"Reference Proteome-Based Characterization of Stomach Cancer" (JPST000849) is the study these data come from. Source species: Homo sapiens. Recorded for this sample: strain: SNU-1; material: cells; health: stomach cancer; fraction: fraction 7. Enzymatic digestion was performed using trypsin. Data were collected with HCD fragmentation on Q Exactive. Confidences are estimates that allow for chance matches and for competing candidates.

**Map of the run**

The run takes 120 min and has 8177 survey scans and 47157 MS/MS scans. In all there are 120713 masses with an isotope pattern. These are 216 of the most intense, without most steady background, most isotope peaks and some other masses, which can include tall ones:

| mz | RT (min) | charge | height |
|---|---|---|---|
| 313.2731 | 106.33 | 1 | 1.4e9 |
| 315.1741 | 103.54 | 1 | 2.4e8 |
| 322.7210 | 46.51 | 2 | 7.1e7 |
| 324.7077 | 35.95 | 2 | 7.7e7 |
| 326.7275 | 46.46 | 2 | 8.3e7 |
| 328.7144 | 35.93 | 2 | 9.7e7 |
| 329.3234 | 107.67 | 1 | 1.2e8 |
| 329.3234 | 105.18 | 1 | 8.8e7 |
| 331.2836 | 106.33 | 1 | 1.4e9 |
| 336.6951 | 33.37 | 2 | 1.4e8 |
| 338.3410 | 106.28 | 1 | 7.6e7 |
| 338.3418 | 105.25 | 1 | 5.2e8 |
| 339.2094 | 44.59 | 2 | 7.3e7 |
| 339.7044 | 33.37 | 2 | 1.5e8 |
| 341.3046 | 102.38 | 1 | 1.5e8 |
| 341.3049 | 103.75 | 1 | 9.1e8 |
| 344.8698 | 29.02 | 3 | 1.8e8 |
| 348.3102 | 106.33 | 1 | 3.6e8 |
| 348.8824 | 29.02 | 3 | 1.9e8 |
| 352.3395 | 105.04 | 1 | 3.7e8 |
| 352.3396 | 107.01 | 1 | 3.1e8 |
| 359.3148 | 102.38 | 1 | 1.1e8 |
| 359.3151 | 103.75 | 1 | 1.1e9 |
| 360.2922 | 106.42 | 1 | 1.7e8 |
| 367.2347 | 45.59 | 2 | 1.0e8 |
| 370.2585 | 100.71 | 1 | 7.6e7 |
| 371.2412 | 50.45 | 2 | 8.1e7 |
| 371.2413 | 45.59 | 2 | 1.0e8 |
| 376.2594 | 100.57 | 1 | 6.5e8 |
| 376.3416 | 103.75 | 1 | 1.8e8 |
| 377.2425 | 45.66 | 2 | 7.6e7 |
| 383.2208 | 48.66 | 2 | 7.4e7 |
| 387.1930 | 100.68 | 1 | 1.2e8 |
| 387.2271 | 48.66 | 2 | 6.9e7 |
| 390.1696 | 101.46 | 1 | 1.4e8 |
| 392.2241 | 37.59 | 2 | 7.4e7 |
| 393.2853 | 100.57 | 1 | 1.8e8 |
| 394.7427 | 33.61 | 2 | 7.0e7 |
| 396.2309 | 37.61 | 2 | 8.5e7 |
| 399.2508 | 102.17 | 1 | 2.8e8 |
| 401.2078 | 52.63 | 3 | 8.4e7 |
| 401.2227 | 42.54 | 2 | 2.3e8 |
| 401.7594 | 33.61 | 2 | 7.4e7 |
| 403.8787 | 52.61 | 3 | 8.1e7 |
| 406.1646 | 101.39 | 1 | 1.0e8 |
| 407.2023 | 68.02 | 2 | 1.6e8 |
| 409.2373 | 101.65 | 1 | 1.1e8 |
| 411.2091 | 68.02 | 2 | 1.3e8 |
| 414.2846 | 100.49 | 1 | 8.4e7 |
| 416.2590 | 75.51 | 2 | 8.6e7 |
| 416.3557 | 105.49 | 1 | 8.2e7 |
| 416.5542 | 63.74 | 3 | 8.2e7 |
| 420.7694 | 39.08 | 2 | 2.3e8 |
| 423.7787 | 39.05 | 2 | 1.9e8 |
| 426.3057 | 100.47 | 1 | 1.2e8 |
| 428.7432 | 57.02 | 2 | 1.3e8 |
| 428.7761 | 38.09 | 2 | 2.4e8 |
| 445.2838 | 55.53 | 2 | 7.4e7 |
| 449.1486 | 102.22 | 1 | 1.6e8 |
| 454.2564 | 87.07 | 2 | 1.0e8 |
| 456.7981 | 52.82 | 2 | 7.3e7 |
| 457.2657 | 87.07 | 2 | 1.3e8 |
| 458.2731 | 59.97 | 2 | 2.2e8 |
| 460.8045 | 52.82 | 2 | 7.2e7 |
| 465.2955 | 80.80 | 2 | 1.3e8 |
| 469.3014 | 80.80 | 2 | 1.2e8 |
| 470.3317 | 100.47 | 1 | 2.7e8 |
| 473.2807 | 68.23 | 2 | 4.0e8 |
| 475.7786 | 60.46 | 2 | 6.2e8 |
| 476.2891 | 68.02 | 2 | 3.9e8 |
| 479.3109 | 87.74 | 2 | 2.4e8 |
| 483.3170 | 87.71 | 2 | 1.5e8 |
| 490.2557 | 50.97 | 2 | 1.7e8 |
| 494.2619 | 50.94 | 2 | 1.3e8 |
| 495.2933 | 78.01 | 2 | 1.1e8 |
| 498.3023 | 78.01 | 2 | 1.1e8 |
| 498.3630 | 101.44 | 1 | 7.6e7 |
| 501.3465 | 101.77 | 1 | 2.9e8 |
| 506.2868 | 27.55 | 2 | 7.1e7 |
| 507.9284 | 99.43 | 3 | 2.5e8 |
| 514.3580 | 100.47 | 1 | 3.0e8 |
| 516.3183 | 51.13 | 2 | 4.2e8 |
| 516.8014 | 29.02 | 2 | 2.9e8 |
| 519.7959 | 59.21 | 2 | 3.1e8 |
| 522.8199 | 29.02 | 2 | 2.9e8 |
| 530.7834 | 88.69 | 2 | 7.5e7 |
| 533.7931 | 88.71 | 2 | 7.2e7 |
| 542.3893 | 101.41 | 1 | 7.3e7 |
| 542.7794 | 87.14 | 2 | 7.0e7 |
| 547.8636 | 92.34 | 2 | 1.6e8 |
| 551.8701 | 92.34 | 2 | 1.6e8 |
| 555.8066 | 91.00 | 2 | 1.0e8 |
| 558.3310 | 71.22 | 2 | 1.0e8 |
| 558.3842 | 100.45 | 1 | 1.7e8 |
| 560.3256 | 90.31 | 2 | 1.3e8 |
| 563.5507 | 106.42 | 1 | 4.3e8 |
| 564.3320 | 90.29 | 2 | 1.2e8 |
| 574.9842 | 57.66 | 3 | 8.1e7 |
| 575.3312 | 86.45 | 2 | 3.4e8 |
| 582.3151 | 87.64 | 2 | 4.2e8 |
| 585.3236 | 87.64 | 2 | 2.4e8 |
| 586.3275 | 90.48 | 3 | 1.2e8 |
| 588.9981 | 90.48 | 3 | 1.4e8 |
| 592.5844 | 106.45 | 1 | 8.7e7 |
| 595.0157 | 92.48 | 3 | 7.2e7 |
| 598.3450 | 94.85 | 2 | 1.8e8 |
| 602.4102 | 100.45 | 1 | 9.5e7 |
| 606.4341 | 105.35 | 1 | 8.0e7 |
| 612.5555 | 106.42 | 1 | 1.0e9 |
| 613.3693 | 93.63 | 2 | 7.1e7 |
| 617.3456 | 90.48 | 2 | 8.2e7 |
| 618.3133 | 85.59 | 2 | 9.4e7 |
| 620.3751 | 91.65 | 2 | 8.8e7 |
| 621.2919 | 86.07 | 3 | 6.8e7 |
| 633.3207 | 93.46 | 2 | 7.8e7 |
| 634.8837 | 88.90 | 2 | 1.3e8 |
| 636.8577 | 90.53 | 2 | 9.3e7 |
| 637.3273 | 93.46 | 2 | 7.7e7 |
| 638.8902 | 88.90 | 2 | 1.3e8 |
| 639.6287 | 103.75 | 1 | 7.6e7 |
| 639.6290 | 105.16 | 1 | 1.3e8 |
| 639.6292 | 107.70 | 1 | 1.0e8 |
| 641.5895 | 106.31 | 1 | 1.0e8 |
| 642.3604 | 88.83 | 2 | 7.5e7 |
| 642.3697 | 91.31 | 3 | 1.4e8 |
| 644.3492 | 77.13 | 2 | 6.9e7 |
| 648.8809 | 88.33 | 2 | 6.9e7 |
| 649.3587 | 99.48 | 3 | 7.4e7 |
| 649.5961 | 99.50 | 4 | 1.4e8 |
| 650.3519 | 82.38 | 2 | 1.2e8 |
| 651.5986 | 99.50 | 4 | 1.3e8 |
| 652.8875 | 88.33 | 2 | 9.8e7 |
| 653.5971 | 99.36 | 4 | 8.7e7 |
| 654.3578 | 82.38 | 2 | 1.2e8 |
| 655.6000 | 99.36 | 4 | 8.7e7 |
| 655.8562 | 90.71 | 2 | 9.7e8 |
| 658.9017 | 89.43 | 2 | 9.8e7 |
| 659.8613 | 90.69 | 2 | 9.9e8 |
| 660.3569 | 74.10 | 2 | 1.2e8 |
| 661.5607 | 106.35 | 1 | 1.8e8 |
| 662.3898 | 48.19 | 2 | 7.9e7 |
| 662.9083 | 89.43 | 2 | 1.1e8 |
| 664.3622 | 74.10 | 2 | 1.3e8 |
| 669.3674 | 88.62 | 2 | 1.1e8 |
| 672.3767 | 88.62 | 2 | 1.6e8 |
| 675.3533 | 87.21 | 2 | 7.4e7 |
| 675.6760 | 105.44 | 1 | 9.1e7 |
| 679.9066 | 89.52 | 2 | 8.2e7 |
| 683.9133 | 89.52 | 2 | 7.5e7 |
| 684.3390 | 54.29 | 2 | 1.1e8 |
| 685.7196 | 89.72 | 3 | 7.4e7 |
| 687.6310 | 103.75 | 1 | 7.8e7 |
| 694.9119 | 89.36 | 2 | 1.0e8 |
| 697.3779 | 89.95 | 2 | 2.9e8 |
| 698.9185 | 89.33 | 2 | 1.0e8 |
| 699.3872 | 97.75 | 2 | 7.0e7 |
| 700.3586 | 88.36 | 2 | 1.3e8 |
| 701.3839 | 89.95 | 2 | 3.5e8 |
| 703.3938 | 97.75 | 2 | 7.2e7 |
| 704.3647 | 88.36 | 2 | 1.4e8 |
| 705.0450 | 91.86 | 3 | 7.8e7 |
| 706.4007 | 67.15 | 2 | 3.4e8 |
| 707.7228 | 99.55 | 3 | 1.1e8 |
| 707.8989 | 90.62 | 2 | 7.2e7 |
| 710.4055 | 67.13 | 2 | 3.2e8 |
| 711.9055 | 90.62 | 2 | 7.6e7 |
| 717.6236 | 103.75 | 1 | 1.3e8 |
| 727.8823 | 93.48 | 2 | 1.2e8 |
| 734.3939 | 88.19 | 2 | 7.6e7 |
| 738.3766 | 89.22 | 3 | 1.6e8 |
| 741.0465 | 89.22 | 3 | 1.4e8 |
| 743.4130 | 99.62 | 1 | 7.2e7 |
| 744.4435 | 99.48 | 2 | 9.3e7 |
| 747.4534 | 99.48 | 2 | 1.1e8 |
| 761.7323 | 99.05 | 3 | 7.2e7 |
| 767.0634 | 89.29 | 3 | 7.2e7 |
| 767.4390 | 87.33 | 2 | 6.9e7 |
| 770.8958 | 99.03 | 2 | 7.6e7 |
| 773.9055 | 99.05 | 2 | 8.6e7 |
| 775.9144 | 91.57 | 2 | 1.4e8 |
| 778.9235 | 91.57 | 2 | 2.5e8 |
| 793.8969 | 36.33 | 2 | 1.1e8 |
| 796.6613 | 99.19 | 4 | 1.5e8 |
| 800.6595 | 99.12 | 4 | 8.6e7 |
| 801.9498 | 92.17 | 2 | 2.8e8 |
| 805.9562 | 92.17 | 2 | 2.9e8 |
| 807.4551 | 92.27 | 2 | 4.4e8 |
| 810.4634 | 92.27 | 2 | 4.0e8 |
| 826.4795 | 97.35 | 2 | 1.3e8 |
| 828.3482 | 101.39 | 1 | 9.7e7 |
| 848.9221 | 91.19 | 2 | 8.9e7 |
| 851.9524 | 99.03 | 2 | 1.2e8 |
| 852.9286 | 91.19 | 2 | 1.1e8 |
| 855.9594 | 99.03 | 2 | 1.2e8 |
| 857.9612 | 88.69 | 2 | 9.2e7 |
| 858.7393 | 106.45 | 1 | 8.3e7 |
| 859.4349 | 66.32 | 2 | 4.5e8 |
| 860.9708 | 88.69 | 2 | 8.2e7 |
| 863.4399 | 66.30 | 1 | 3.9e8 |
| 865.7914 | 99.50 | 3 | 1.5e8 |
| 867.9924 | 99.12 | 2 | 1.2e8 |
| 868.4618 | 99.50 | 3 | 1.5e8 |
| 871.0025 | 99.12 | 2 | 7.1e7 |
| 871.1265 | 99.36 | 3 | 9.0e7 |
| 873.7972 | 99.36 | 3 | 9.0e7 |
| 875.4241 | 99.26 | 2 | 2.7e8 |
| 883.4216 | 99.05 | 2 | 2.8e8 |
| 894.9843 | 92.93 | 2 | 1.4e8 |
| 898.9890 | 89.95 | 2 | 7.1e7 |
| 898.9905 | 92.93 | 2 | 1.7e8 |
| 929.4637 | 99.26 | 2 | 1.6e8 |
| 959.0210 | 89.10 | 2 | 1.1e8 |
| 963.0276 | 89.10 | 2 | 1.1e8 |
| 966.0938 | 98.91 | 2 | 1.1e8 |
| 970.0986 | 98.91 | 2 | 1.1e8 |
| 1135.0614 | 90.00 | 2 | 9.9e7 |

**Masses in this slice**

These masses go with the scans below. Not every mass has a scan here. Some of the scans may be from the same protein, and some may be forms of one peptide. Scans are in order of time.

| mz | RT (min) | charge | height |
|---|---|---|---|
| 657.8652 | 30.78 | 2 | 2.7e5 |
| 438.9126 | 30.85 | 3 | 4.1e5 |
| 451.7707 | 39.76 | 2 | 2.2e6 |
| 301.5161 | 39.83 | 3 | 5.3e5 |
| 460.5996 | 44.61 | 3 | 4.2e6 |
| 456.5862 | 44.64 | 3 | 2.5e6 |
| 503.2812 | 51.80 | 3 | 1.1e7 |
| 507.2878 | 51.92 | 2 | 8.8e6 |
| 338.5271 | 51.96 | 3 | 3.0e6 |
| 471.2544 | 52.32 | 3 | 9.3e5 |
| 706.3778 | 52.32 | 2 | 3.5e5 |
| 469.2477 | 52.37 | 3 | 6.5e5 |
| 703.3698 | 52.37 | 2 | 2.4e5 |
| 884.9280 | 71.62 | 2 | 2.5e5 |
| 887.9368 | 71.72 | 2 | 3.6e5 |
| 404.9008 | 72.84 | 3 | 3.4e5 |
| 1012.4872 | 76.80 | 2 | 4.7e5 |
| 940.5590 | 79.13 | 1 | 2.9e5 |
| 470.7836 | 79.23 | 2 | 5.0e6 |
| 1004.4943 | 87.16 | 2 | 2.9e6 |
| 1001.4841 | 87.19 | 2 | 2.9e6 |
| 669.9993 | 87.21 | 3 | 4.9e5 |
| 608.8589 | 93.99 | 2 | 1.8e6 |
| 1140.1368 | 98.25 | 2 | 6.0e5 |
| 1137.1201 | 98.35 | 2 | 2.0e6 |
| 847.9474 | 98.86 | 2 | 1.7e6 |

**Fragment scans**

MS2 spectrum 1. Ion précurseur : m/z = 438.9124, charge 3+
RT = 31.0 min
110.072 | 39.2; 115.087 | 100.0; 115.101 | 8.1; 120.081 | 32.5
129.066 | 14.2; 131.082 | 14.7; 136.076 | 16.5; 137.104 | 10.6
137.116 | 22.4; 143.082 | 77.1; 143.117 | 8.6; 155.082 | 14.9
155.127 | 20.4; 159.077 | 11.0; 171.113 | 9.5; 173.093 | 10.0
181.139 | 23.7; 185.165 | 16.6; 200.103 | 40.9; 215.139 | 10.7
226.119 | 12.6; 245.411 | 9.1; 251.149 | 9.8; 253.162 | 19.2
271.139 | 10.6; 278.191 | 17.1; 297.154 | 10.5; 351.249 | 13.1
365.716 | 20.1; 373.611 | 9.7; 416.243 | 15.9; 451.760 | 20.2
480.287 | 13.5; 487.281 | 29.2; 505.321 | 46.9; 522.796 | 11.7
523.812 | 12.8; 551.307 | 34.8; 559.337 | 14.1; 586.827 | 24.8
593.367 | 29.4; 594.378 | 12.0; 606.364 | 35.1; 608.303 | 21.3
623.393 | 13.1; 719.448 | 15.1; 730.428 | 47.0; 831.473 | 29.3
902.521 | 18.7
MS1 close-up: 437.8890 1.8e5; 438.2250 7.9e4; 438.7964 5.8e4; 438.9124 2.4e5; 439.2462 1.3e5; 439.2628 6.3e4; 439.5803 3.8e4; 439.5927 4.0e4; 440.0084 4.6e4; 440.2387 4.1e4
Peak identities: 181.139 is y(1) +R[+6.0201]; 351.249 is y(3) +VA; 480.287 is y(4) +E; 593.367 is y(5) +L; 730.428 is y(6) +H; 365.716 is y(6)^2; 831.473 is y(7) +T; 416.243 is y(7)^2; 902.521 is y(8) +A; 451.760 is y(8)^2; 487.281 is y(9)^2 +A; 522.796 is y(10)^2 +A; 551.307 is y(11)^2 +G; 586.827 is y(12)^2 +A; 143.082 is b(2) +AA; 271.139 is b(4) +AG; 115.087 is a(2); 129.066 is AG internal; 143.117 is VA-28 internal; 155.082 is AT-18 internal; 171.113 is VA internal; 173.093 is AT internal; 200.103 is AAG internal; 251.149 is HL internal; 110.072 is imm. H
Leading candidate: AAAGAAATHLEVAR[+6.0201] (99%)
Protein: GPI-anchor transamidase component PIGS (PIGS, Q96S52)

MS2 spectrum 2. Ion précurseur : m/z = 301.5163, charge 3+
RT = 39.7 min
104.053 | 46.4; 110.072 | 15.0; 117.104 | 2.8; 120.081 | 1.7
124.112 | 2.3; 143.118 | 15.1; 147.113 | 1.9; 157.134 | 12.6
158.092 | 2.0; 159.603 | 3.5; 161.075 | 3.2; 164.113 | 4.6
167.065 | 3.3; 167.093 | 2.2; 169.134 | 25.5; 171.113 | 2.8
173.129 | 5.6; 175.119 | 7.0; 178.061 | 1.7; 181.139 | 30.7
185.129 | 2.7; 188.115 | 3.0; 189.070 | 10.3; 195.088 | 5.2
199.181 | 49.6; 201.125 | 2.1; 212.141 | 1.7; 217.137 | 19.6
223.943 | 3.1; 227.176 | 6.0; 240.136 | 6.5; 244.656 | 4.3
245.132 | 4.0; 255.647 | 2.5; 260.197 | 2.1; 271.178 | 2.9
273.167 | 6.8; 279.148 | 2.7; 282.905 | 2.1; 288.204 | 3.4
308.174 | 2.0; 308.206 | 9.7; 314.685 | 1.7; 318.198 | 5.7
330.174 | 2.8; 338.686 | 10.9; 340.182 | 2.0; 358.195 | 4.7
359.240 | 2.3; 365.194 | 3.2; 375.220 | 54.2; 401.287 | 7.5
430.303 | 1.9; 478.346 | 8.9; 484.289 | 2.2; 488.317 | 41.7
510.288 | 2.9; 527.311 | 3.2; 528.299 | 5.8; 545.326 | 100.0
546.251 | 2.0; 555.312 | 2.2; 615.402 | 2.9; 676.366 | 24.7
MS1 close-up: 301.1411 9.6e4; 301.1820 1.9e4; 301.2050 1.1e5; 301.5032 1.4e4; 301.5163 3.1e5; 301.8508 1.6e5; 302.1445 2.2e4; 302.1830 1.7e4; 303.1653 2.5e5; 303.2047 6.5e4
Peak identities: 181.139 is y(1) +R[+6.0201]; 318.198 is y(2) +H; 159.603 is y(2)^2; 375.220 is y(3) +G; 188.115 is y(3)^2; 244.656 is y(4)^2 +I; 545.326 is y(5) +G; 273.167 is y(5)^2; 676.366 is y(6) +M; 338.686 is y(6)^2; 227.176 is b(2) +LI; 164.113 is y(1)-17; 358.195 is y(3)-17; 528.299 is y(5)-17; 330.174 is y(6)-17^2; 199.181 is a(2); 143.118 is GI-28 internal; 161.075 is MG-28 internal; 167.093 is GH-28 internal; 171.113 is GI internal; 189.070 is MG internal; 195.088 is GH internal; 217.137 is IM-28 internal; 245.132 is IM internal; 308.174 is IGH internal; 365.194 is GIGH internal; 104.053 is imm. M; 110.072 is imm. H
Leading candidate: LIMGIGHR[+6.0201] (99%)
Protein: ATP-citrate synthase (ACLY, P53396)

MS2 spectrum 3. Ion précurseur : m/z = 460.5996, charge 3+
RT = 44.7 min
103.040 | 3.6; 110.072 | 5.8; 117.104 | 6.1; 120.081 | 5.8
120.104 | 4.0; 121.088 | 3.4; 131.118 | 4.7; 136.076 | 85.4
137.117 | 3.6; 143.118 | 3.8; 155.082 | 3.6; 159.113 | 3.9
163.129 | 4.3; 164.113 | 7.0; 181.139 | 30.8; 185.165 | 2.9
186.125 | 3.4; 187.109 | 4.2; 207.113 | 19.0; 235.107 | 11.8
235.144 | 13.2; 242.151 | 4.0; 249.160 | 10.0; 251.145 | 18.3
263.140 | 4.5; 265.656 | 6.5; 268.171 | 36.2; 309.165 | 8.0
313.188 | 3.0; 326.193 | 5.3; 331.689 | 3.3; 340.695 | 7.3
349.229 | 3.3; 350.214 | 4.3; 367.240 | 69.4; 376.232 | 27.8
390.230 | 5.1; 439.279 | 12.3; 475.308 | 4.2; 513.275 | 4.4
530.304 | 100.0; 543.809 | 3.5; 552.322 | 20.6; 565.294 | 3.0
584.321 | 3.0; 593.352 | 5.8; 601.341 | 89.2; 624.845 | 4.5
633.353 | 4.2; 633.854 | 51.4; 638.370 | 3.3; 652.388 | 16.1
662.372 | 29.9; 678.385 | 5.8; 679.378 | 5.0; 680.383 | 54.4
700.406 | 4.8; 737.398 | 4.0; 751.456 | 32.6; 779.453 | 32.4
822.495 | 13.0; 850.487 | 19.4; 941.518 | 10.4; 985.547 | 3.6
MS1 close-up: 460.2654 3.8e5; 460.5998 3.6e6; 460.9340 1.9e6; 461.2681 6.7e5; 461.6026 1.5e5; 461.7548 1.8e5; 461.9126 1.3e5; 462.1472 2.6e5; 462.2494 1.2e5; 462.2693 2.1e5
Peak identities: 181.139 is y(1) +R[+6.0201]; 268.171 is y(2) +S; 367.240 is y(3) +V; 530.304 is y(4) +Y; 265.656 is y(4)^2; 601.341 is y(5) +A; 700.406 is y(6) +V; 941.518 is y(9) +PGS; 552.322 is y(10)^2 +R[+6.0201]; 633.854 is y(11)^2 +Y; 439.279 is b(3) +LYR[+6.0201]; 593.352 is b(5) +PG; 680.383 is b(6) +S; 340.695 is b(6)^2; 779.453 is b(7) +V; 390.230 is b(7)^2; 850.487 is b(8) +A; 163.129 is y(1)-18; 164.113 is y(1)-17; 251.145 is y(2)-17; 349.229 is y(3)-18; 350.214 is y(3)-17; 513.275 is y(4)-17; 543.809 is y(10)-17^2; 624.845 is y(11)-18^2; 662.372 is b(6)-18; 331.689 is b(6)-18^2; 249.160 is a(2); 652.388 is a(6); 751.456 is a(7); 822.495 is a(8); 155.082 is PG internal; 159.113 is SV-28 internal; 187.109 is SV internal; 207.113 is AY-28 internal; 235.107 is AY internal; 235.144 is YV-28 internal; 263.140 is YV internal; 326.193 is YR[+6.0201] internal; 136.076 is imm. Y
Leading candidate: LYR[+6.0201]PGSVAYVSR[+6.0201] (99%)
Protein: ATP-citrate synthase (ACLY, P53396)

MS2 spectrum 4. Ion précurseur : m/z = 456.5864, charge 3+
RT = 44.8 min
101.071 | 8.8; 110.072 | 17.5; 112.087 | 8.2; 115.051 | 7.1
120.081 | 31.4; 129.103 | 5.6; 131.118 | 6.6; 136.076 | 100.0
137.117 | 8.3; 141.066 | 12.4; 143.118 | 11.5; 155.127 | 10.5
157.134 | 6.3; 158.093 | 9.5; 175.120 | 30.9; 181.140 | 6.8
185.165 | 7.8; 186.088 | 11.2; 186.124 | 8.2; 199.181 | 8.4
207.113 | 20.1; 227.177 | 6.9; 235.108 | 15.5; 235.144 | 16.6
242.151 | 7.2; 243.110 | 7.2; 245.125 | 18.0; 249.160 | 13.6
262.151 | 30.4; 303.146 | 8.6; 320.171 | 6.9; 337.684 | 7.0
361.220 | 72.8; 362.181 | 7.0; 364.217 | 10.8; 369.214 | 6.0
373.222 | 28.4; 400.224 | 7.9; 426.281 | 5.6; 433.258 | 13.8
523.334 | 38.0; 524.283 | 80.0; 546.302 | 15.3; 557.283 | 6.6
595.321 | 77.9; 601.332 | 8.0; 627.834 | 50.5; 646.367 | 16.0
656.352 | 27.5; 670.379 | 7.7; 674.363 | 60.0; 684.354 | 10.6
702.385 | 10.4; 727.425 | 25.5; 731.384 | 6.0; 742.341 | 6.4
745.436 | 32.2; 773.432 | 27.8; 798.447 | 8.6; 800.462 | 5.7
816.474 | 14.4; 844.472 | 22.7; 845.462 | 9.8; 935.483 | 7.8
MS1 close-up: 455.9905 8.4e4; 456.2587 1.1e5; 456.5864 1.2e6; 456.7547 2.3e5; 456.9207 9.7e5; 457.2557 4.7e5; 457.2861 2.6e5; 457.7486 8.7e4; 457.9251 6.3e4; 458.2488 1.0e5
Peak identities: 175.120 is y(1) +R; 262.151 is y(2) +S; 361.220 is y(3) +V; 524.283 is y(4) +Y; 595.321 is y(5) +A; 546.302 is y(10)^2; 627.834 is y(11)^2 +Y; 433.258 is b(3) +LYR; 674.363 is b(6) +PGS; 337.684 is b(6)^2; 773.432 is b(7) +V; 844.472 is b(8) +A; 158.093 is y(1)-17; 245.125 is y(2)-17; 656.352 is b(6)-18; 249.160 is a(2); 646.367 is a(6); 745.436 is a(7); 816.474 is a(8); 207.113 is AY-28 internal; 235.108 is AY internal; 320.171 is YR internal; 112.087 is imm. R-17; 136.076 is imm. Y
Leading candidate: LYRPGSVAYVSR (99%)
Protein: ATP-citrate synthase (ACLY, P53396)

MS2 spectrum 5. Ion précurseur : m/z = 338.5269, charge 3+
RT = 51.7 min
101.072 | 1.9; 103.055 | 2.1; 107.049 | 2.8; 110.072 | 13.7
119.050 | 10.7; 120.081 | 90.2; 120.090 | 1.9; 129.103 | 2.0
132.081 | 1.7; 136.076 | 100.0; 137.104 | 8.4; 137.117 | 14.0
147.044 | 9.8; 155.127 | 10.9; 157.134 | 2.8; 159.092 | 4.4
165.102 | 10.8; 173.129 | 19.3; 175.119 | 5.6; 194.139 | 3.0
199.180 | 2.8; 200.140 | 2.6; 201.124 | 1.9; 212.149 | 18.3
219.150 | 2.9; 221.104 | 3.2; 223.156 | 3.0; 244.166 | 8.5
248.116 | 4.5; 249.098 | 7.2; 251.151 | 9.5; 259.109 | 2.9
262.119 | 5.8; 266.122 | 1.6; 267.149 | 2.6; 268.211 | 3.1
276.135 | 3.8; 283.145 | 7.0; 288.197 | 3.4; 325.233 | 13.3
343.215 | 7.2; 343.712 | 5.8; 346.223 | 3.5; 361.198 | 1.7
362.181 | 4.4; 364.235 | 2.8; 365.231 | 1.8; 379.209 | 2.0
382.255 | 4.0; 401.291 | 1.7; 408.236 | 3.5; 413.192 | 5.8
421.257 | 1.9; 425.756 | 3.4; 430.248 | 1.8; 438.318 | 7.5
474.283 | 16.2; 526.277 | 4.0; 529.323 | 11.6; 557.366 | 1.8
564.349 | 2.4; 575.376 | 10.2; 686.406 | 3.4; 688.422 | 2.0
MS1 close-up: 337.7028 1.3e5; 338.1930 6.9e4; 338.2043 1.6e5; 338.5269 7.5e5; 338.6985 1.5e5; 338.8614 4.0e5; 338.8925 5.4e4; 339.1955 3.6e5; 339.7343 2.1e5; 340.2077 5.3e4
Peak identities: 155.127 is y(1) +K[+8.0142]; 212.149 is y(2) +G; 325.233 is y(3) +L; 438.318 is y(4) +L; 575.376 is y(5) +H; 425.756 is y(7)^2 +FQ; 137.117 is y(1)-18; 194.139 is y(2)-18; 686.406 is y(6)-17; 343.712 is y(6)-17^2; 283.145 is a(2); 223.156 is HL-28 internal; 251.151 is HL internal; 276.135 is FQ internal; 364.235 is HLL internal; 379.209 is QHL internal; 413.192 is FQH internal; 421.257 is HLLG internal; 526.277 is FQHL internal; 101.072 is imm. Q; 110.072 is imm. H; 120.081 is imm. F; 136.076 is imm. Y
Leading candidate: YFQHLLGK[+8.0142] (99%)
Protein: Hypoxia up-regulated protein 1 (HYOU1, Q9Y4L1)

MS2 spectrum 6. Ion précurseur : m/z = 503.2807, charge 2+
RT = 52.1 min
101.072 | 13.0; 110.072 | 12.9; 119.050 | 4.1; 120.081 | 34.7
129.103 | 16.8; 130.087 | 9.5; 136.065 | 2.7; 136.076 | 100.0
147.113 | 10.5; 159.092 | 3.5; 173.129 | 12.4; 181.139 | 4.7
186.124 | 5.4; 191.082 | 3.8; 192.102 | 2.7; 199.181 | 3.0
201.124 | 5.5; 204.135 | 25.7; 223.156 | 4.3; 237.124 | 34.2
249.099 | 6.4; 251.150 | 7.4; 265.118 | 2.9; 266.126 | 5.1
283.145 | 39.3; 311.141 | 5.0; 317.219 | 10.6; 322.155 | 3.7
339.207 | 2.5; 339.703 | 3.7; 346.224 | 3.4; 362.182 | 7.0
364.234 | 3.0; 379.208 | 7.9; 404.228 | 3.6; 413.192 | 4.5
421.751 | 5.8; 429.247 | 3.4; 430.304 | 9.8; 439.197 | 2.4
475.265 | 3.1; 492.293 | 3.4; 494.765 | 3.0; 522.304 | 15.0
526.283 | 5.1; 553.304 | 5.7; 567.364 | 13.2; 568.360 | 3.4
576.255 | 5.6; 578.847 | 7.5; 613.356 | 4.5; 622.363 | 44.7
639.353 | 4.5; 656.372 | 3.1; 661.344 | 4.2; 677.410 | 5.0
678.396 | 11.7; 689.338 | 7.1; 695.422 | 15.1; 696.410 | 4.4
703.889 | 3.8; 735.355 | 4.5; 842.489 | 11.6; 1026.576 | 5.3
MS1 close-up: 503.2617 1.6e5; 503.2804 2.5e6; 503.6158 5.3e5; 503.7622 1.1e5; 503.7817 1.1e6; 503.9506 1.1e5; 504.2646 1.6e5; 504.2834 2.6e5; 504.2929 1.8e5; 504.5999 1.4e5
Against scan 5, the neutral mass is about 8.01 Da lighter. Moved by the same mass: scan 5's y(1) to 147.113, y(2) to 204.135, y(3) to 317.219, y(4) to 430.304, y(5) to 567.364.
Peak identities: 147.113 is y(1) +K; 204.135 is y(2) +G; 317.219 is y(3) +L; 430.304 is y(4) +L; 567.364 is y(5) +H; 695.422 is y(6) +Q; 842.489 is y(7) +F; 421.751 is y(7)^2; 311.141 is b(2) +YF; 439.197 is b(3) +Q; 576.255 is b(4) +H; 689.338 is b(5) +L; 129.103 is y(1)-18; 130.087 is y(1)-17; 186.124 is y(2)-18; 678.396 is y(6)-17; 339.703 is y(6)-17^2; 283.145 is a(2); 661.344 is a(5); 494.765 is parent-17^2; 223.156 is HL-28 internal; 251.150 is HL internal; 266.126 is QH internal; 364.234 is HLL internal; 379.208 is QHL internal; 413.192 is FQH internal; 492.293 is QHLL internal; 101.072 is imm. Q; 110.072 is imm. H; 120.081 is imm. F; 136.076 is imm. Y
Leading candidate: YFQHLLGK (99%)
Protein: Hypoxia up-regulated protein 1 (HYOU1, Q9Y4L1)

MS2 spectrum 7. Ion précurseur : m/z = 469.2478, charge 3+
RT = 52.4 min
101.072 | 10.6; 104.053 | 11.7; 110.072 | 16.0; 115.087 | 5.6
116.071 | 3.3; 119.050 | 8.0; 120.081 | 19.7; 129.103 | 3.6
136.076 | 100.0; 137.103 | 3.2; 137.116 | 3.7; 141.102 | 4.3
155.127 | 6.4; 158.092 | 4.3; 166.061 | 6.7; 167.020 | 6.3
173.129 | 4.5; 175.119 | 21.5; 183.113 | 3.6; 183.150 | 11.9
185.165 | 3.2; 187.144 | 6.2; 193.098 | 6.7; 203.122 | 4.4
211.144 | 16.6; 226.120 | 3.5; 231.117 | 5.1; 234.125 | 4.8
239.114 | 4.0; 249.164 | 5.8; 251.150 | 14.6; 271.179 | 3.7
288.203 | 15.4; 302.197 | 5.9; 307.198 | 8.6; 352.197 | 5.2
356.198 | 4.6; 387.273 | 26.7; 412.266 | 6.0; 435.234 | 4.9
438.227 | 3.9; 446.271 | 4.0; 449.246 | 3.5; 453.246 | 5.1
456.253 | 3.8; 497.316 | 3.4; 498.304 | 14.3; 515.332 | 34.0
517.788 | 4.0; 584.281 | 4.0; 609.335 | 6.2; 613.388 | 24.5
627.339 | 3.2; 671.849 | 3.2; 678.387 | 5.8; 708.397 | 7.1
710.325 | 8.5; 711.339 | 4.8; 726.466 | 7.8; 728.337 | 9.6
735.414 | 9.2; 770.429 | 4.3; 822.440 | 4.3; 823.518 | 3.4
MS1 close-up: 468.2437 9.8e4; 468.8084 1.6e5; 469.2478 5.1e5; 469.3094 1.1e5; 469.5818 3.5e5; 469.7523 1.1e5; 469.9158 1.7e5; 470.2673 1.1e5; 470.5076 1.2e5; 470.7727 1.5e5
Peak identities: 175.119 is y(1) +R; 288.203 is y(2) +L; 387.273 is y(3) +V; 515.332 is y(4) +Q; 678.387 is y(5) +Y; 735.414 is y(6) +G; 822.440 is y(7) +S; 251.150 is b(2) +IH; 352.197 is b(3) +T; 453.246 is b(4) +T; 584.281 is b(5) +M; 728.337 is b(7) +SG; 158.092 is y(1)-17; 271.179 is y(2)-17; 497.316 is y(4)-18; 498.304 is y(4)-17; 435.234 is b(4)-18; 710.325 is b(7)-18; 239.114 is HT internal; 101.072 is imm. Q; 104.053 is imm. M; 110.072 is imm. H; 136.076 is imm. Y
Leading candidate: IHTTMSGYQVLR (99%)
Protein: Nucleolar protein 6 (NOL6, Q9H6R4)

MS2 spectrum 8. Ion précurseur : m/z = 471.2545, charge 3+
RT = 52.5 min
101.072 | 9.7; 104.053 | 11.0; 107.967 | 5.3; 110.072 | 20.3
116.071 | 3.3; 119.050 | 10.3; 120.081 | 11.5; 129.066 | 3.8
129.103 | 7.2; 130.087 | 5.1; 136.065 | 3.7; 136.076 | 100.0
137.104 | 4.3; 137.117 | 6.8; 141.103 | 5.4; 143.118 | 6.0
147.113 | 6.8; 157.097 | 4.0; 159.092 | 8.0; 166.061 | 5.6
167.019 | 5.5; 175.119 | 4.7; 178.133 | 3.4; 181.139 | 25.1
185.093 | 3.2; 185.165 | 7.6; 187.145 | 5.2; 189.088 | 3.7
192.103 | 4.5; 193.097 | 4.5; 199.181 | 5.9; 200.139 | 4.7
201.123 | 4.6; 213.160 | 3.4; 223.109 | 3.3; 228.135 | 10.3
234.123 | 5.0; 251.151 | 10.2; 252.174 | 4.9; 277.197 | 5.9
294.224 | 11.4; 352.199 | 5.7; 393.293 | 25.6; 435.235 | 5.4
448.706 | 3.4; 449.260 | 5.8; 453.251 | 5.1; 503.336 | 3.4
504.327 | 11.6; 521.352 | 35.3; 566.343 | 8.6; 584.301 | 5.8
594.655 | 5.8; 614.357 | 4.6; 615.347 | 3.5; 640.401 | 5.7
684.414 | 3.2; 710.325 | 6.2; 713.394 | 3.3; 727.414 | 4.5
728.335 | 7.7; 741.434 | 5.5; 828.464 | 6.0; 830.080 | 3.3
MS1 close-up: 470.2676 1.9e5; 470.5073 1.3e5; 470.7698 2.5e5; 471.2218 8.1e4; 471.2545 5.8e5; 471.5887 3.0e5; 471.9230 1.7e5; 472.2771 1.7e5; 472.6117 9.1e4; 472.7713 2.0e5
Relative to scan 7, this peptide measures about 6.02 Da heavier. Shared peaks include that scan's b(2), b(3), b(4) and b(7). Moved by the same mass: that scan's y(1) to 181.139, y(2) to 294.224, y(3) to 393.293, y(4) to 521.352, y(5) to 684.414.
Peak identities: 181.139 is y(1) +R[+6.0201]; 294.224 is y(2) +L; 393.293 is y(3) +V; 521.352 is y(4) +Q; 684.414 is y(5) +Y; 741.434 is y(6) +G; 828.464 is y(7) +S; 251.151 is b(2) +IH; 352.199 is b(3) +T; 453.251 is b(4) +T; 728.335 is b(7) +MSG; 277.197 is y(2)-17; 504.327 is y(4)-17; 435.235 is b(4)-18; 710.325 is b(7)-18; 185.165 is VL-28 internal; 200.139 is QV-28 internal; 213.160 is VL internal; 228.135 is QV internal; 101.072 is imm. Q; 104.053 is imm. M; 110.072 is imm. H; 136.076 is imm. Y
Leading candidate: IHTTMSGYQVLR[+6.0201] (99%)
Protein: Nucleolar protein 6 (NOL6, Q9H6R4)

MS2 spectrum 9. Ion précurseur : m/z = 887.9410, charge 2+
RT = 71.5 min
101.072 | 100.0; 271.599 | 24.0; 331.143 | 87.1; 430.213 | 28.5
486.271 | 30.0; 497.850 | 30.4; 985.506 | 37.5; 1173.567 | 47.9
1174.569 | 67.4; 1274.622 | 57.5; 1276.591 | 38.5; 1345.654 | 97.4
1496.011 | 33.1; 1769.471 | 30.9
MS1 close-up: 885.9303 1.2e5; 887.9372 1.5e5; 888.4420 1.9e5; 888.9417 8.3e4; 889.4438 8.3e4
Peak identities: 486.271 is y(4); 985.506 is y(9); 1173.567 is y(11) +GM; 1274.622 is y(12) +T; 1345.654 is y(13) +A; 331.143 is b(3) +MAQ; 430.213 is b(4) +V; 101.072 is imm. Q; 1174.569 is y(11) 13C
Leading candidate: MAQVATGMGSNQITFGR[+6.0201] (90%)
Protein: Epsin-2 (EPN2, O95208)

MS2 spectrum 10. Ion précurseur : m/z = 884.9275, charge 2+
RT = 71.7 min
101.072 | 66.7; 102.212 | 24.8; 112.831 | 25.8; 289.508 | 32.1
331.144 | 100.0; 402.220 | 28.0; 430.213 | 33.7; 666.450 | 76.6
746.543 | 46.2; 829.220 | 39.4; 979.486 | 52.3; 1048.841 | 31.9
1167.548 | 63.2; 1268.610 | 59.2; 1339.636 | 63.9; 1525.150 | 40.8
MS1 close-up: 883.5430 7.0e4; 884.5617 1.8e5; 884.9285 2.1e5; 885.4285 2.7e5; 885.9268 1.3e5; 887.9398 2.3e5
Against scan 9, this peptide measures about 6.03 Da lighter. The peaks in common include scan 9's b(3) and b(4). Moved by the same mass: that scan's y(9) to 979.486, y(11) to 1167.548, y(12) to 1268.610, y(13) to 1339.636.
Peak identities: 979.486 is y(9); 1167.548 is y(11) +GM; 1268.610 is y(12) +T; 1339.636 is y(13) +A; 331.144 is b(3) +MAQ; 430.213 is b(4) +V; 101.072 is imm. Q
Leading candidate: MAQVATGMGSNQITFGR (90%)
Protein: Epsin-2 (EPN2, O95208)

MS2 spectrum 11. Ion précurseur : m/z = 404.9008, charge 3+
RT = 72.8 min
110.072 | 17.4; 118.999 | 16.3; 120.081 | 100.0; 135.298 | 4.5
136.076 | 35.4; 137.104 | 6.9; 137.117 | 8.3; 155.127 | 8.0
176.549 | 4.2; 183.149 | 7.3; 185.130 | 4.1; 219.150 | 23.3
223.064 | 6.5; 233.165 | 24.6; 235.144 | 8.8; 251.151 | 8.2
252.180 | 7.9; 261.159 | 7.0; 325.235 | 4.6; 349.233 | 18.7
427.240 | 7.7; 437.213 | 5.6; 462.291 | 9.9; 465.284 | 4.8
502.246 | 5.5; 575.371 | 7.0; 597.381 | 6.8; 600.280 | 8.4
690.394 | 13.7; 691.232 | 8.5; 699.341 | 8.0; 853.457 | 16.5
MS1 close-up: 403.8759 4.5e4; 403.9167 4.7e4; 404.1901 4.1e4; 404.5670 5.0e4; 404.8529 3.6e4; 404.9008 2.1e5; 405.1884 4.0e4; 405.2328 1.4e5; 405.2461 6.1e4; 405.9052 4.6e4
Peak identities: 155.127 is y(1) +K[+8.0142]; 325.235 is y(3) +AV; 462.291 is y(4) +H; 575.371 is y(5) +L; 690.394 is y(6) +D; 853.457 is y(7) +Y; 427.240 is y(7)^2; 261.159 is b(2) +LF; 137.117 is y(1)-18; 233.165 is a(2); 251.151 is LH internal; 437.213 is DLHA internal; 110.072 is imm. H; 120.081 is imm. F; 136.076 is imm. Y
Leading candidate: LFVYDLHAVK[+8.0142] (99%)
Protein: Ubiquitin-associated domain-containing protein 2 (UBAC2, Q8NBM4)

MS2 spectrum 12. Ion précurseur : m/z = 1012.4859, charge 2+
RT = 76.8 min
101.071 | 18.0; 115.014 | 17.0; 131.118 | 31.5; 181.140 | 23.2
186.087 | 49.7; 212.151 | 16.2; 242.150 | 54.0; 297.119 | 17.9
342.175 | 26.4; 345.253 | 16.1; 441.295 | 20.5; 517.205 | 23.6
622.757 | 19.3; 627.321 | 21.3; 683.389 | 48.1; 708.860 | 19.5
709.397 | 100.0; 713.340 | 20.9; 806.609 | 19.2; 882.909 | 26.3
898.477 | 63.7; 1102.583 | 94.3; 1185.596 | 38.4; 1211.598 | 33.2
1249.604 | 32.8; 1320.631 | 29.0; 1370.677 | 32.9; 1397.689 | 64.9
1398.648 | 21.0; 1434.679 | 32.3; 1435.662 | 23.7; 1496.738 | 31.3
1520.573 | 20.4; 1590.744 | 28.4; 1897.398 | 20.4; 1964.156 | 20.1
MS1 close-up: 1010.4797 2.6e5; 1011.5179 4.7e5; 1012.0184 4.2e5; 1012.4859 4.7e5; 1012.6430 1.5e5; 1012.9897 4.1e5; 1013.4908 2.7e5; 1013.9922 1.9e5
Peak identities: 181.140 is y(1) +R[+6.0201]; 441.295 is y(3) +FL; 683.389 is y(6) +GGQ; 898.477 is y(8) +SQ; 1102.583 is y(10) +GF; 1249.604 is y(11) +M[+15.9949]; 1320.631 is y(12) +A; 1434.679 is y(13) +N; 242.150 is b(2) +LQ; 1370.677 is y(13)-64; 882.909 is y(16)-18^2; 101.071 is imm. Q
Leading candidate: LQQGYNAM[+15.9949]GFSQGGQFLR[+6.0201] (90%)
Protein: Palmitoyl-protein thioesterase 1 (PPT1, P50897)

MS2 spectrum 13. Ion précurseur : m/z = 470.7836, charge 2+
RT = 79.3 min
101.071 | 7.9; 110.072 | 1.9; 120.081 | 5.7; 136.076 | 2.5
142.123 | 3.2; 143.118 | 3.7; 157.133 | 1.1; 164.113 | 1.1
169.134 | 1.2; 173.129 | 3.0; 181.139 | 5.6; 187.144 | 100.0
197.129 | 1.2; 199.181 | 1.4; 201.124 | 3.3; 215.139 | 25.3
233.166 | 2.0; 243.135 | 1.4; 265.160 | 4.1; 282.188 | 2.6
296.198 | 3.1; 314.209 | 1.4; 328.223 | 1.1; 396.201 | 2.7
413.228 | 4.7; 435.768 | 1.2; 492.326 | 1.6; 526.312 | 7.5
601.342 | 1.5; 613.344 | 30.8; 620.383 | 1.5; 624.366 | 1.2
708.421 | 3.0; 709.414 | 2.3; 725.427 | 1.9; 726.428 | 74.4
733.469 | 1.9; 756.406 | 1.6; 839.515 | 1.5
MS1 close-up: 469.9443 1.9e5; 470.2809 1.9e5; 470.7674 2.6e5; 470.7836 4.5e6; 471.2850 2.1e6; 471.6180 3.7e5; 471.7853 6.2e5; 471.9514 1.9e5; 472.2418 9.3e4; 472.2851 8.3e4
Peak identities: 181.139 is y(1) +R[+6.0201]; 282.188 is y(2) +T; 413.228 is y(3) +M; 526.312 is y(4) +L; 613.344 is y(5) +S; 726.428 is y(6) +L; 839.515 is y(7) +I; 215.139 is b(2) +TI; 328.223 is b(3) +L; 164.113 is y(1)-17; 265.160 is y(2)-17; 396.201 is y(3)-17; 708.421 is y(6)-18; 197.129 is b(2)-18; 187.144 is a(2); 173.129 is LS-28 internal; 201.124 is LS internal; 296.198 is ILS-18 internal; 314.209 is ILS internal
Leading candidate: TILSLMTR[+6.0201] (99%)
Protein: ATP-citrate synthase (ACLY, P53396)

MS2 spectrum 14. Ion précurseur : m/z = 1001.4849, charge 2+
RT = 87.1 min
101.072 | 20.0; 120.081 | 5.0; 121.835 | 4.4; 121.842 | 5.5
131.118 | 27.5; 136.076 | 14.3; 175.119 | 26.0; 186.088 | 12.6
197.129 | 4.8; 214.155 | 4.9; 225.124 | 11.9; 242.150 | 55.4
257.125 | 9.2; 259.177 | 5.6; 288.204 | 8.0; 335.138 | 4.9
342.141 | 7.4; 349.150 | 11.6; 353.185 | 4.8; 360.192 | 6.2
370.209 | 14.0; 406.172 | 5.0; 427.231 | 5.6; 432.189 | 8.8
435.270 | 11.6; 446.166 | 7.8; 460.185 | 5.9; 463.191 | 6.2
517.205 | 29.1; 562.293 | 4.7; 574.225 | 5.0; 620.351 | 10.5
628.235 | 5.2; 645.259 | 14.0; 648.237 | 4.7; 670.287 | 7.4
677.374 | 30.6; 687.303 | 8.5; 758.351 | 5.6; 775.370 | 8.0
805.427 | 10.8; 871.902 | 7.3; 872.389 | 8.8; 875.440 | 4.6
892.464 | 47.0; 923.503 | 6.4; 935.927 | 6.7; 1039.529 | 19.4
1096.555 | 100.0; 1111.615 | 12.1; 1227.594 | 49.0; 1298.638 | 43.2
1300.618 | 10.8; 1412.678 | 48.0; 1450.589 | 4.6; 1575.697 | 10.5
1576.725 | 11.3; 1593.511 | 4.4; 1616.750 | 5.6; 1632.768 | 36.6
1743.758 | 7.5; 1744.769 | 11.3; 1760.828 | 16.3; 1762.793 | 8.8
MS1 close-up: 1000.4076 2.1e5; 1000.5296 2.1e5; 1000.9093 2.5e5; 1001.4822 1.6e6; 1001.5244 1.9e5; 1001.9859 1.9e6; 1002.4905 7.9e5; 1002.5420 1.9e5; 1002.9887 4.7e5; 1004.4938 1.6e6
Against scan 12, the neutral mass is about 22.00 Da lighter. The peaks in common include scan 12's b(2). Moved by the same mass: scan 12's y(11) to 1227.594, y(12) to 1298.638, y(13) to 1412.678.
Peak identities: 175.119 is y(1) +R; 288.204 is y(2) +L; 435.270 is y(3) +F; 620.351 is y(5) +GQ; 677.374 is y(6) +G; 805.427 is y(7) +Q; 892.464 is y(8) +S; 1039.529 is y(9) +F; 1096.555 is y(10) +G; 1227.594 is y(11) +M; 1298.638 is y(12) +A; 1412.678 is y(13) +N; 1632.768 is y(15) +GY; 1760.828 is y(16) +Q; 242.150 is b(2) +LQ; 370.209 is b(3) +Q; 427.231 is b(4) +G; 775.370 is b(7) +YNA; 875.440 is y(8)-17; 871.902 is y(16)-18^2; 225.124 is b(2)-17; 353.185 is b(3)-17; 687.303 is b(6)-17; 758.351 is b(7)-17; 214.155 is a(2); 186.088 is QG internal; 257.125 is QQ internal; 335.138 is GYN internal; 349.150 is QGY internal; 406.172 is GYNA internal; 463.191 is QGYN internal; 101.072 is imm. Q; 120.081 is imm. F; 136.076 is imm. Y
Leading candidate: LQQGYNAMGFSQGGQFLR (99%)
Protein: Palmitoyl-protein thioesterase 1 (PPT1, P50897)

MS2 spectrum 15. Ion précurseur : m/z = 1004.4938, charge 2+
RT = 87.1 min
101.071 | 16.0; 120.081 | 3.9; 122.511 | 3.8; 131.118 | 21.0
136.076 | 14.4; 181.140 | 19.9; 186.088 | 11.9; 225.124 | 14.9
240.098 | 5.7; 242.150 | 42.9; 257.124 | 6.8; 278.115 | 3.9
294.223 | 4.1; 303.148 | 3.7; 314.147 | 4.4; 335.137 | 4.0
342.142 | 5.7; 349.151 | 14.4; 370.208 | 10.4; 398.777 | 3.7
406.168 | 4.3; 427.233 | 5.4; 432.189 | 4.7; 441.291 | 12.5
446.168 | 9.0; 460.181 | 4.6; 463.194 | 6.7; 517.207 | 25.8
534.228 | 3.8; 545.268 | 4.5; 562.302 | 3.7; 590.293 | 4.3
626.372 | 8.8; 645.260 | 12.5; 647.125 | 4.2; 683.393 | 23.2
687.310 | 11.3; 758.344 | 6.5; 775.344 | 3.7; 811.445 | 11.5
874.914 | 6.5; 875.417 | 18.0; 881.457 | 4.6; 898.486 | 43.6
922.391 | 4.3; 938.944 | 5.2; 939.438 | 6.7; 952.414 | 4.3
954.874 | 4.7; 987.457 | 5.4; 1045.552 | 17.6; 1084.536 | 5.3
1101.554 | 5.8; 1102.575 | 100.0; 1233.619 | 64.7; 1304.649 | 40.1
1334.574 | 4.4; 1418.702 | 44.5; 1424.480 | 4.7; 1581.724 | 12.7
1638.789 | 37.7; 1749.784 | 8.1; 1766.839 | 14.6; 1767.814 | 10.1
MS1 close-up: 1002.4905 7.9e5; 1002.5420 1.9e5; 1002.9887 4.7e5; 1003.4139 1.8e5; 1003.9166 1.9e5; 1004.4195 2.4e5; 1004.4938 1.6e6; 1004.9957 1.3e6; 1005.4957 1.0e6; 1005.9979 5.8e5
Relative to scan 14, the neutral mass is about 6.02 Da heavier. The peaks in common include scan 14's b(2), b(3) and b(4). Shifted by that mass: scan 14's y(1) to 181.140, y(2) to 294.223, y(3) to 441.291, y(5) to 626.372, y(6) to 683.393.
Peak identities: 181.140 is y(1) +R[+6.0201]; 294.223 is y(2) +L; 441.291 is y(3) +F; 626.372 is y(5) +GQ; 683.393 is y(6) +G; 811.445 is y(7) +Q; 898.486 is y(8) +S; 1045.552 is y(9) +F; 1102.575 is y(10) +G; 1233.619 is y(11) +M; 1304.649 is y(12) +A; 1418.702 is y(13) +N; 1638.789 is y(15) +GY; 1766.839 is y(16) +Q; 242.150 is b(2) +LQ; 370.208 is b(3) +Q; 427.233 is b(4) +G; 590.293 is b(5) +Y; 881.457 is y(8)-17; 874.914 is y(16)-18^2; 875.417 is y(16)-17^2; 938.944 is y(17)-18^2; 939.438 is y(17)-17^2; 225.124 is b(2)-17; 687.310 is b(6)-17; 758.344 is b(7)-17; 562.302 is a(5); 186.088 is QG internal; 257.124 is QQ internal; 278.115 is YN internal; 314.147 is QQG internal; 335.137 is GYN internal; 349.151 is QGY internal; 463.194 is QGYN internal; 101.071 is imm. Q; 120.081 is imm. F; 136.076 is imm. Y
Leading candidate: LQQGYNAMGFSQGGQFLR[+6.0201] (99%)
Protein: Palmitoyl-protein thioesterase 1 (PPT1, P50897)

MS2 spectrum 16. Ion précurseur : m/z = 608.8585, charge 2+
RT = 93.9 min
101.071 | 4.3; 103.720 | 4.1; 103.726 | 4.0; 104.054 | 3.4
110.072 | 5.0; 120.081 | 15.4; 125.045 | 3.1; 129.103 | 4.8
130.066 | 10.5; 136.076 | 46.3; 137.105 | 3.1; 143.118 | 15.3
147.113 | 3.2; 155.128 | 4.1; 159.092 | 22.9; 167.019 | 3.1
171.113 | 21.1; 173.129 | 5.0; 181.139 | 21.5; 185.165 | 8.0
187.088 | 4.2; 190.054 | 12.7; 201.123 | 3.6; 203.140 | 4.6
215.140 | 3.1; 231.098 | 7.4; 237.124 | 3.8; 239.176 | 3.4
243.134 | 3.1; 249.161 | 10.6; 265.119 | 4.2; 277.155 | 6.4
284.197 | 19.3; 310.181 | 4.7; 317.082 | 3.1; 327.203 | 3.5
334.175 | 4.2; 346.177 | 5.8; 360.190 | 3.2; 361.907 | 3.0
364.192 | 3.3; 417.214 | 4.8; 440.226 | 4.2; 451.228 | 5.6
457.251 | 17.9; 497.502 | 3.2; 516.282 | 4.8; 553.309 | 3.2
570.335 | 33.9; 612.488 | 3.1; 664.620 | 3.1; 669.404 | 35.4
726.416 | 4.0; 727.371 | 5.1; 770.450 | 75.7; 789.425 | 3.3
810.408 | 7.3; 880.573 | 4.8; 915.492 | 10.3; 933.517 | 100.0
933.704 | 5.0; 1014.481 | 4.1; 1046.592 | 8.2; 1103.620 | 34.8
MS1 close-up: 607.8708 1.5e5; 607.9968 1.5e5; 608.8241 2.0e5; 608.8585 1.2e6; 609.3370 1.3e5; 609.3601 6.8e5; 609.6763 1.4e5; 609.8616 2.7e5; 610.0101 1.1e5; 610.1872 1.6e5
Peak identities: 181.139 is y(1) +R[+6.0201]; 310.181 is y(2) +E; 457.251 is y(3) +F; 570.335 is y(4) +L; 669.404 is y(5) +V; 770.450 is y(6) +T; 933.517 is y(7) +Y; 1046.592 is y(8) +I; 1103.620 is y(9) +G; 171.113 is b(2) +LG; 284.197 is b(3) +I; 440.226 is y(3)-17; 553.309 is y(4)-17; 143.118 is a(2); 173.129 is TV-28 internal; 201.123 is TV internal; 237.124 is YT-28 internal; 249.161 is IY-28 internal; 265.119 is YT internal; 277.155 is IY internal; 334.175 is GIY internal; 120.081 is imm. F; 136.076 is imm. Y
Leading candidate: LGIYTVLFER[+6.0201] (99%)
Protein: Mitochondrial 2-oxoglutarate/malate carrier protein (SLC25A11, Q02978)

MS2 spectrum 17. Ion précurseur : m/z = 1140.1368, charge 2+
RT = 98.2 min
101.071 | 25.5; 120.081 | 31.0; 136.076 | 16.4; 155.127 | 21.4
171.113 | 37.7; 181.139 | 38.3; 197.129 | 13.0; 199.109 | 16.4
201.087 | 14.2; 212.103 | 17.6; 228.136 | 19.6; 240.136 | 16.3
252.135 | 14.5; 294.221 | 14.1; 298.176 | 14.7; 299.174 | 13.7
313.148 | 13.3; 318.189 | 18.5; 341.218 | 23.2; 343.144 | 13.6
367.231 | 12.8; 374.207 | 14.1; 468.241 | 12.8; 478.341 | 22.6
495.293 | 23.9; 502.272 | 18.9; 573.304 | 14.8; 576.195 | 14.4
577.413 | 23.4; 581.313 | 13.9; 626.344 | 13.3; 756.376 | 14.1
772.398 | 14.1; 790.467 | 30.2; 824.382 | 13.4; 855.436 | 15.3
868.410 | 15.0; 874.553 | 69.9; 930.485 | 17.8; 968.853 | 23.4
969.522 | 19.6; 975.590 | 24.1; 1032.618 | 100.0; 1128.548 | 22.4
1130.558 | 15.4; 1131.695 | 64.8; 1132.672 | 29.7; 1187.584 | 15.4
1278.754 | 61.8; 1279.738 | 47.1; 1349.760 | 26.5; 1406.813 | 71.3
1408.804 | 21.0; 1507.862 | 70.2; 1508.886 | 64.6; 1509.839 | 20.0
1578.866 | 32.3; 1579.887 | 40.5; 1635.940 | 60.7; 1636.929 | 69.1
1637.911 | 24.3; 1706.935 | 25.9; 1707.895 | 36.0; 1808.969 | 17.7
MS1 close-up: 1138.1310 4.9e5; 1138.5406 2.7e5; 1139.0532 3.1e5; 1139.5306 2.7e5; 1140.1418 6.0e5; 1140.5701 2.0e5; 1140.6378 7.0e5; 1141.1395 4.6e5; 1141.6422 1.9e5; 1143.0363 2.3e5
Peak identities: 181.139 is y(1) +R[+6.0201]; 294.221 is y(2) +I; 478.341 is y(4) +AL; 577.413 is y(5) +V; 874.553 is y(8) +PAE; 975.590 is y(9) +T; 1032.618 is y(10) +G; 1131.695 is y(11) +V; 1278.754 is y(12) +F; 1406.813 is y(14) +GA; 1507.862 is y(15) +T; 1578.866 is y(16) +A; 1635.940 is y(17) +G; 1706.935 is y(18) +A; 171.113 is b(2) +AV; 341.218 is b(4) +IG; 573.304 is b(6) +MT; 772.398 is b(9) +AGA; 930.485 is b(11) +TG; 626.344 is b(7)-18; 855.436 is b(10)-18; 1130.558 is b(13)-18; 199.109 is TP internal; 201.087 is AE internal; 120.081 is imm. F; 1636.929 is y(17) 13C
Leading candidate: AVIGMTAGATGAFVGTPAEVALIR[+6.0201] (99%)
Protein: Mitochondrial 2-oxoglutarate/malate carrier protein (SLC25A11, Q02978)

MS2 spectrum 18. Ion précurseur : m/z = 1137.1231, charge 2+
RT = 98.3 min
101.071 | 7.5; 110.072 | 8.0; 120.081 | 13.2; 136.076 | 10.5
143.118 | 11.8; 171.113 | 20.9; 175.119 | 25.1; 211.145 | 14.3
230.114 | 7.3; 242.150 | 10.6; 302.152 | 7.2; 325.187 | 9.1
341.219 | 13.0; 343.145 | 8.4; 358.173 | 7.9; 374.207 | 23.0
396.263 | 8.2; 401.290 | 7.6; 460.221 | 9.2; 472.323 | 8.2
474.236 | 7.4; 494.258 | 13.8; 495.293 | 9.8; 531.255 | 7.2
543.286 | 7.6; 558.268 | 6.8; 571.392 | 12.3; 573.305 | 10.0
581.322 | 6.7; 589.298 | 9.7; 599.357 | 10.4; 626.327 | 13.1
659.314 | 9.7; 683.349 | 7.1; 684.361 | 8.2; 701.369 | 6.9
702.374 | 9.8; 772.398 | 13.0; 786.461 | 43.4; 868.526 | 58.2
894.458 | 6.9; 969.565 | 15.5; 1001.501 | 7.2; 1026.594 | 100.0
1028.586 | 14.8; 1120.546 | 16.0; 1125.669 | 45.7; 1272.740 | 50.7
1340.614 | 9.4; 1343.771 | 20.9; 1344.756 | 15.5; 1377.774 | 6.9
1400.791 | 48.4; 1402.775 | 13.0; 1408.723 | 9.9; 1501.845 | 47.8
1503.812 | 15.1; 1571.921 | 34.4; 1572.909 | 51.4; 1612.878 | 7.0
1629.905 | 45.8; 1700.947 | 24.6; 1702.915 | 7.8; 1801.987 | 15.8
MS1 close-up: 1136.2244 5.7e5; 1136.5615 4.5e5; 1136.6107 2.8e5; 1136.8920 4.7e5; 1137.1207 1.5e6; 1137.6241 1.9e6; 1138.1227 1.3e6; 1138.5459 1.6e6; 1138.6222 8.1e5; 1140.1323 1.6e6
Compared with scan 17, this peptide measures about 6.03 Da lighter. Shared peaks include that scan's b(2), b(4), b(6) and b(9). Shifted by that mass: scan 17's y(4) to 472.323, y(5) to 571.392, y(8) to 868.526, y(9) to 969.565, y(10) to 1026.594.
Peak identities: 175.119 is y(1) +R; 401.290 is y(3) +LI; 472.323 is y(4) +A; 571.392 is y(5) +V; 868.526 is y(8) +PAE; 969.565 is y(9) +T; 1026.594 is y(10) +G; 1125.669 is y(11) +V; 1272.740 is y(12) +F; 1343.771 is y(13) +A; 1400.791 is y(14) +G; 1501.845 is y(15) +T; 1629.905 is y(17) +GA; 1700.947 is y(18) +A; 1801.987 is y(19) +T; 171.113 is b(2) +AV; 341.219 is b(4) +IG; 573.305 is b(6) +MT; 701.369 is b(8) +AG; 772.398 is b(9) +A; 1001.501 is b(12) +TGA; 1612.878 is y(17)-17; 626.327 is b(7)-18; 683.349 is b(8)-18; 143.118 is a(2); 230.114 is TAG internal; 302.152 is IGM internal; 120.081 is imm. F
Leading candidate: AVIGMTAGATGAFVGTPAEVALIR (99%)
Protein: Mitochondrial 2-oxoglutarate/malate carrier protein (SLC25A11, Q02978)

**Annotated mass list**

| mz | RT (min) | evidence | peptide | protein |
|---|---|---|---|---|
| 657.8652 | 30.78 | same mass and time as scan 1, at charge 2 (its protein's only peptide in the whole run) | AAAGAAATHLEVAR[+6.0201] | PIGS (rests on one peptide) |
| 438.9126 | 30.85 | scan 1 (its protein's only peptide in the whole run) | AAAGAAATHLEVAR[+6.0201] | PIGS (rests on one peptide) |
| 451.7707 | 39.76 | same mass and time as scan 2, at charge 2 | LIMGIGHR[+6.0201] | ACLY |
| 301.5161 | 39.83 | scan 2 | LIMGIGHR[+6.0201] | ACLY |
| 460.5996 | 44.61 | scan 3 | LYR[+6.0201]PGSVAYVSR[+6.0201] | ACLY |
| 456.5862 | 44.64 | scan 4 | LYRPGSVAYVSR | ACLY |
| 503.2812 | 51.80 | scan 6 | YFQHLLGK | HYOU1 |
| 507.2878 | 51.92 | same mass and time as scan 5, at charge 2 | YFQHLLGK[+8.0142] | HYOU1 |
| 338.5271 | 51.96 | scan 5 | YFQHLLGK[+8.0142] | HYOU1 |
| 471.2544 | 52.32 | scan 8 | IHTTMSGYQVLR[+6.0201] | NOL6 |
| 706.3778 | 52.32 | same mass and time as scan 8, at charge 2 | IHTTMSGYQVLR[+6.0201] | NOL6 |
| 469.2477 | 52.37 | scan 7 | IHTTMSGYQVLR | NOL6 |
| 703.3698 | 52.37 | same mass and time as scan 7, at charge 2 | IHTTMSGYQVLR | NOL6 |
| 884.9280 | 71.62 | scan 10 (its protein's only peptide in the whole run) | MAQVATGMGSNQITFGR | EPN2 (rests on one peptide) |
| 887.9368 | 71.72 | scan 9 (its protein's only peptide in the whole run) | MAQVATGMGSNQITFGR[+6.0201] | EPN2 (rests on one peptide) |
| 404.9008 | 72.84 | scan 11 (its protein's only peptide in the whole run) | LFVYDLHAVK[+8.0142] | UBAC2 (rests on one peptide) |
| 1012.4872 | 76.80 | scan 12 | LQQGYNAM[+15.9949]GFSQGGQFLR[+6.0201] | PPT1 |
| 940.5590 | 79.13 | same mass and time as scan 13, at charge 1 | TILSLMTR[+6.0201] | ACLY |
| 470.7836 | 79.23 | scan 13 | TILSLMTR[+6.0201] | ACLY |
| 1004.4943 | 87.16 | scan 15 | LQQGYNAMGFSQGGQFLR[+6.0201] | PPT1 |
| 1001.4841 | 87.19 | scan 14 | LQQGYNAMGFSQGGQFLR | PPT1 |
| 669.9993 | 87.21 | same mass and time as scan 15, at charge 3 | LQQGYNAMGFSQGGQFLR[+6.0201] | PPT1 |
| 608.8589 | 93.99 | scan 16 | LGIYTVLFER[+6.0201] | SLC25A11 |
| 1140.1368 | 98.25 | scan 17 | AVIGMTAGATGAFVGTPAEVALIR[+6.0201] | SLC25A11 |
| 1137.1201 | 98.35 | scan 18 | AVIGMTAGATGAFVGTPAEVALIR | SLC25A11 |
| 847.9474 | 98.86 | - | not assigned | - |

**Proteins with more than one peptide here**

- Scans 2, 3, 4 and 13: 3 peptides of ATP-citrate synthase (ACLY, P53396). These scans cover residues 322-329, 651-662 and 969-976 of its 1101 residues.
- Scans 16, 17 and 18: 2 peptides of Mitochondrial 2-oxoglutarate/malate carrier protein (SLC25A11, Q02978). These scans cover residues 99-108 and 123-146 of its 314 residues.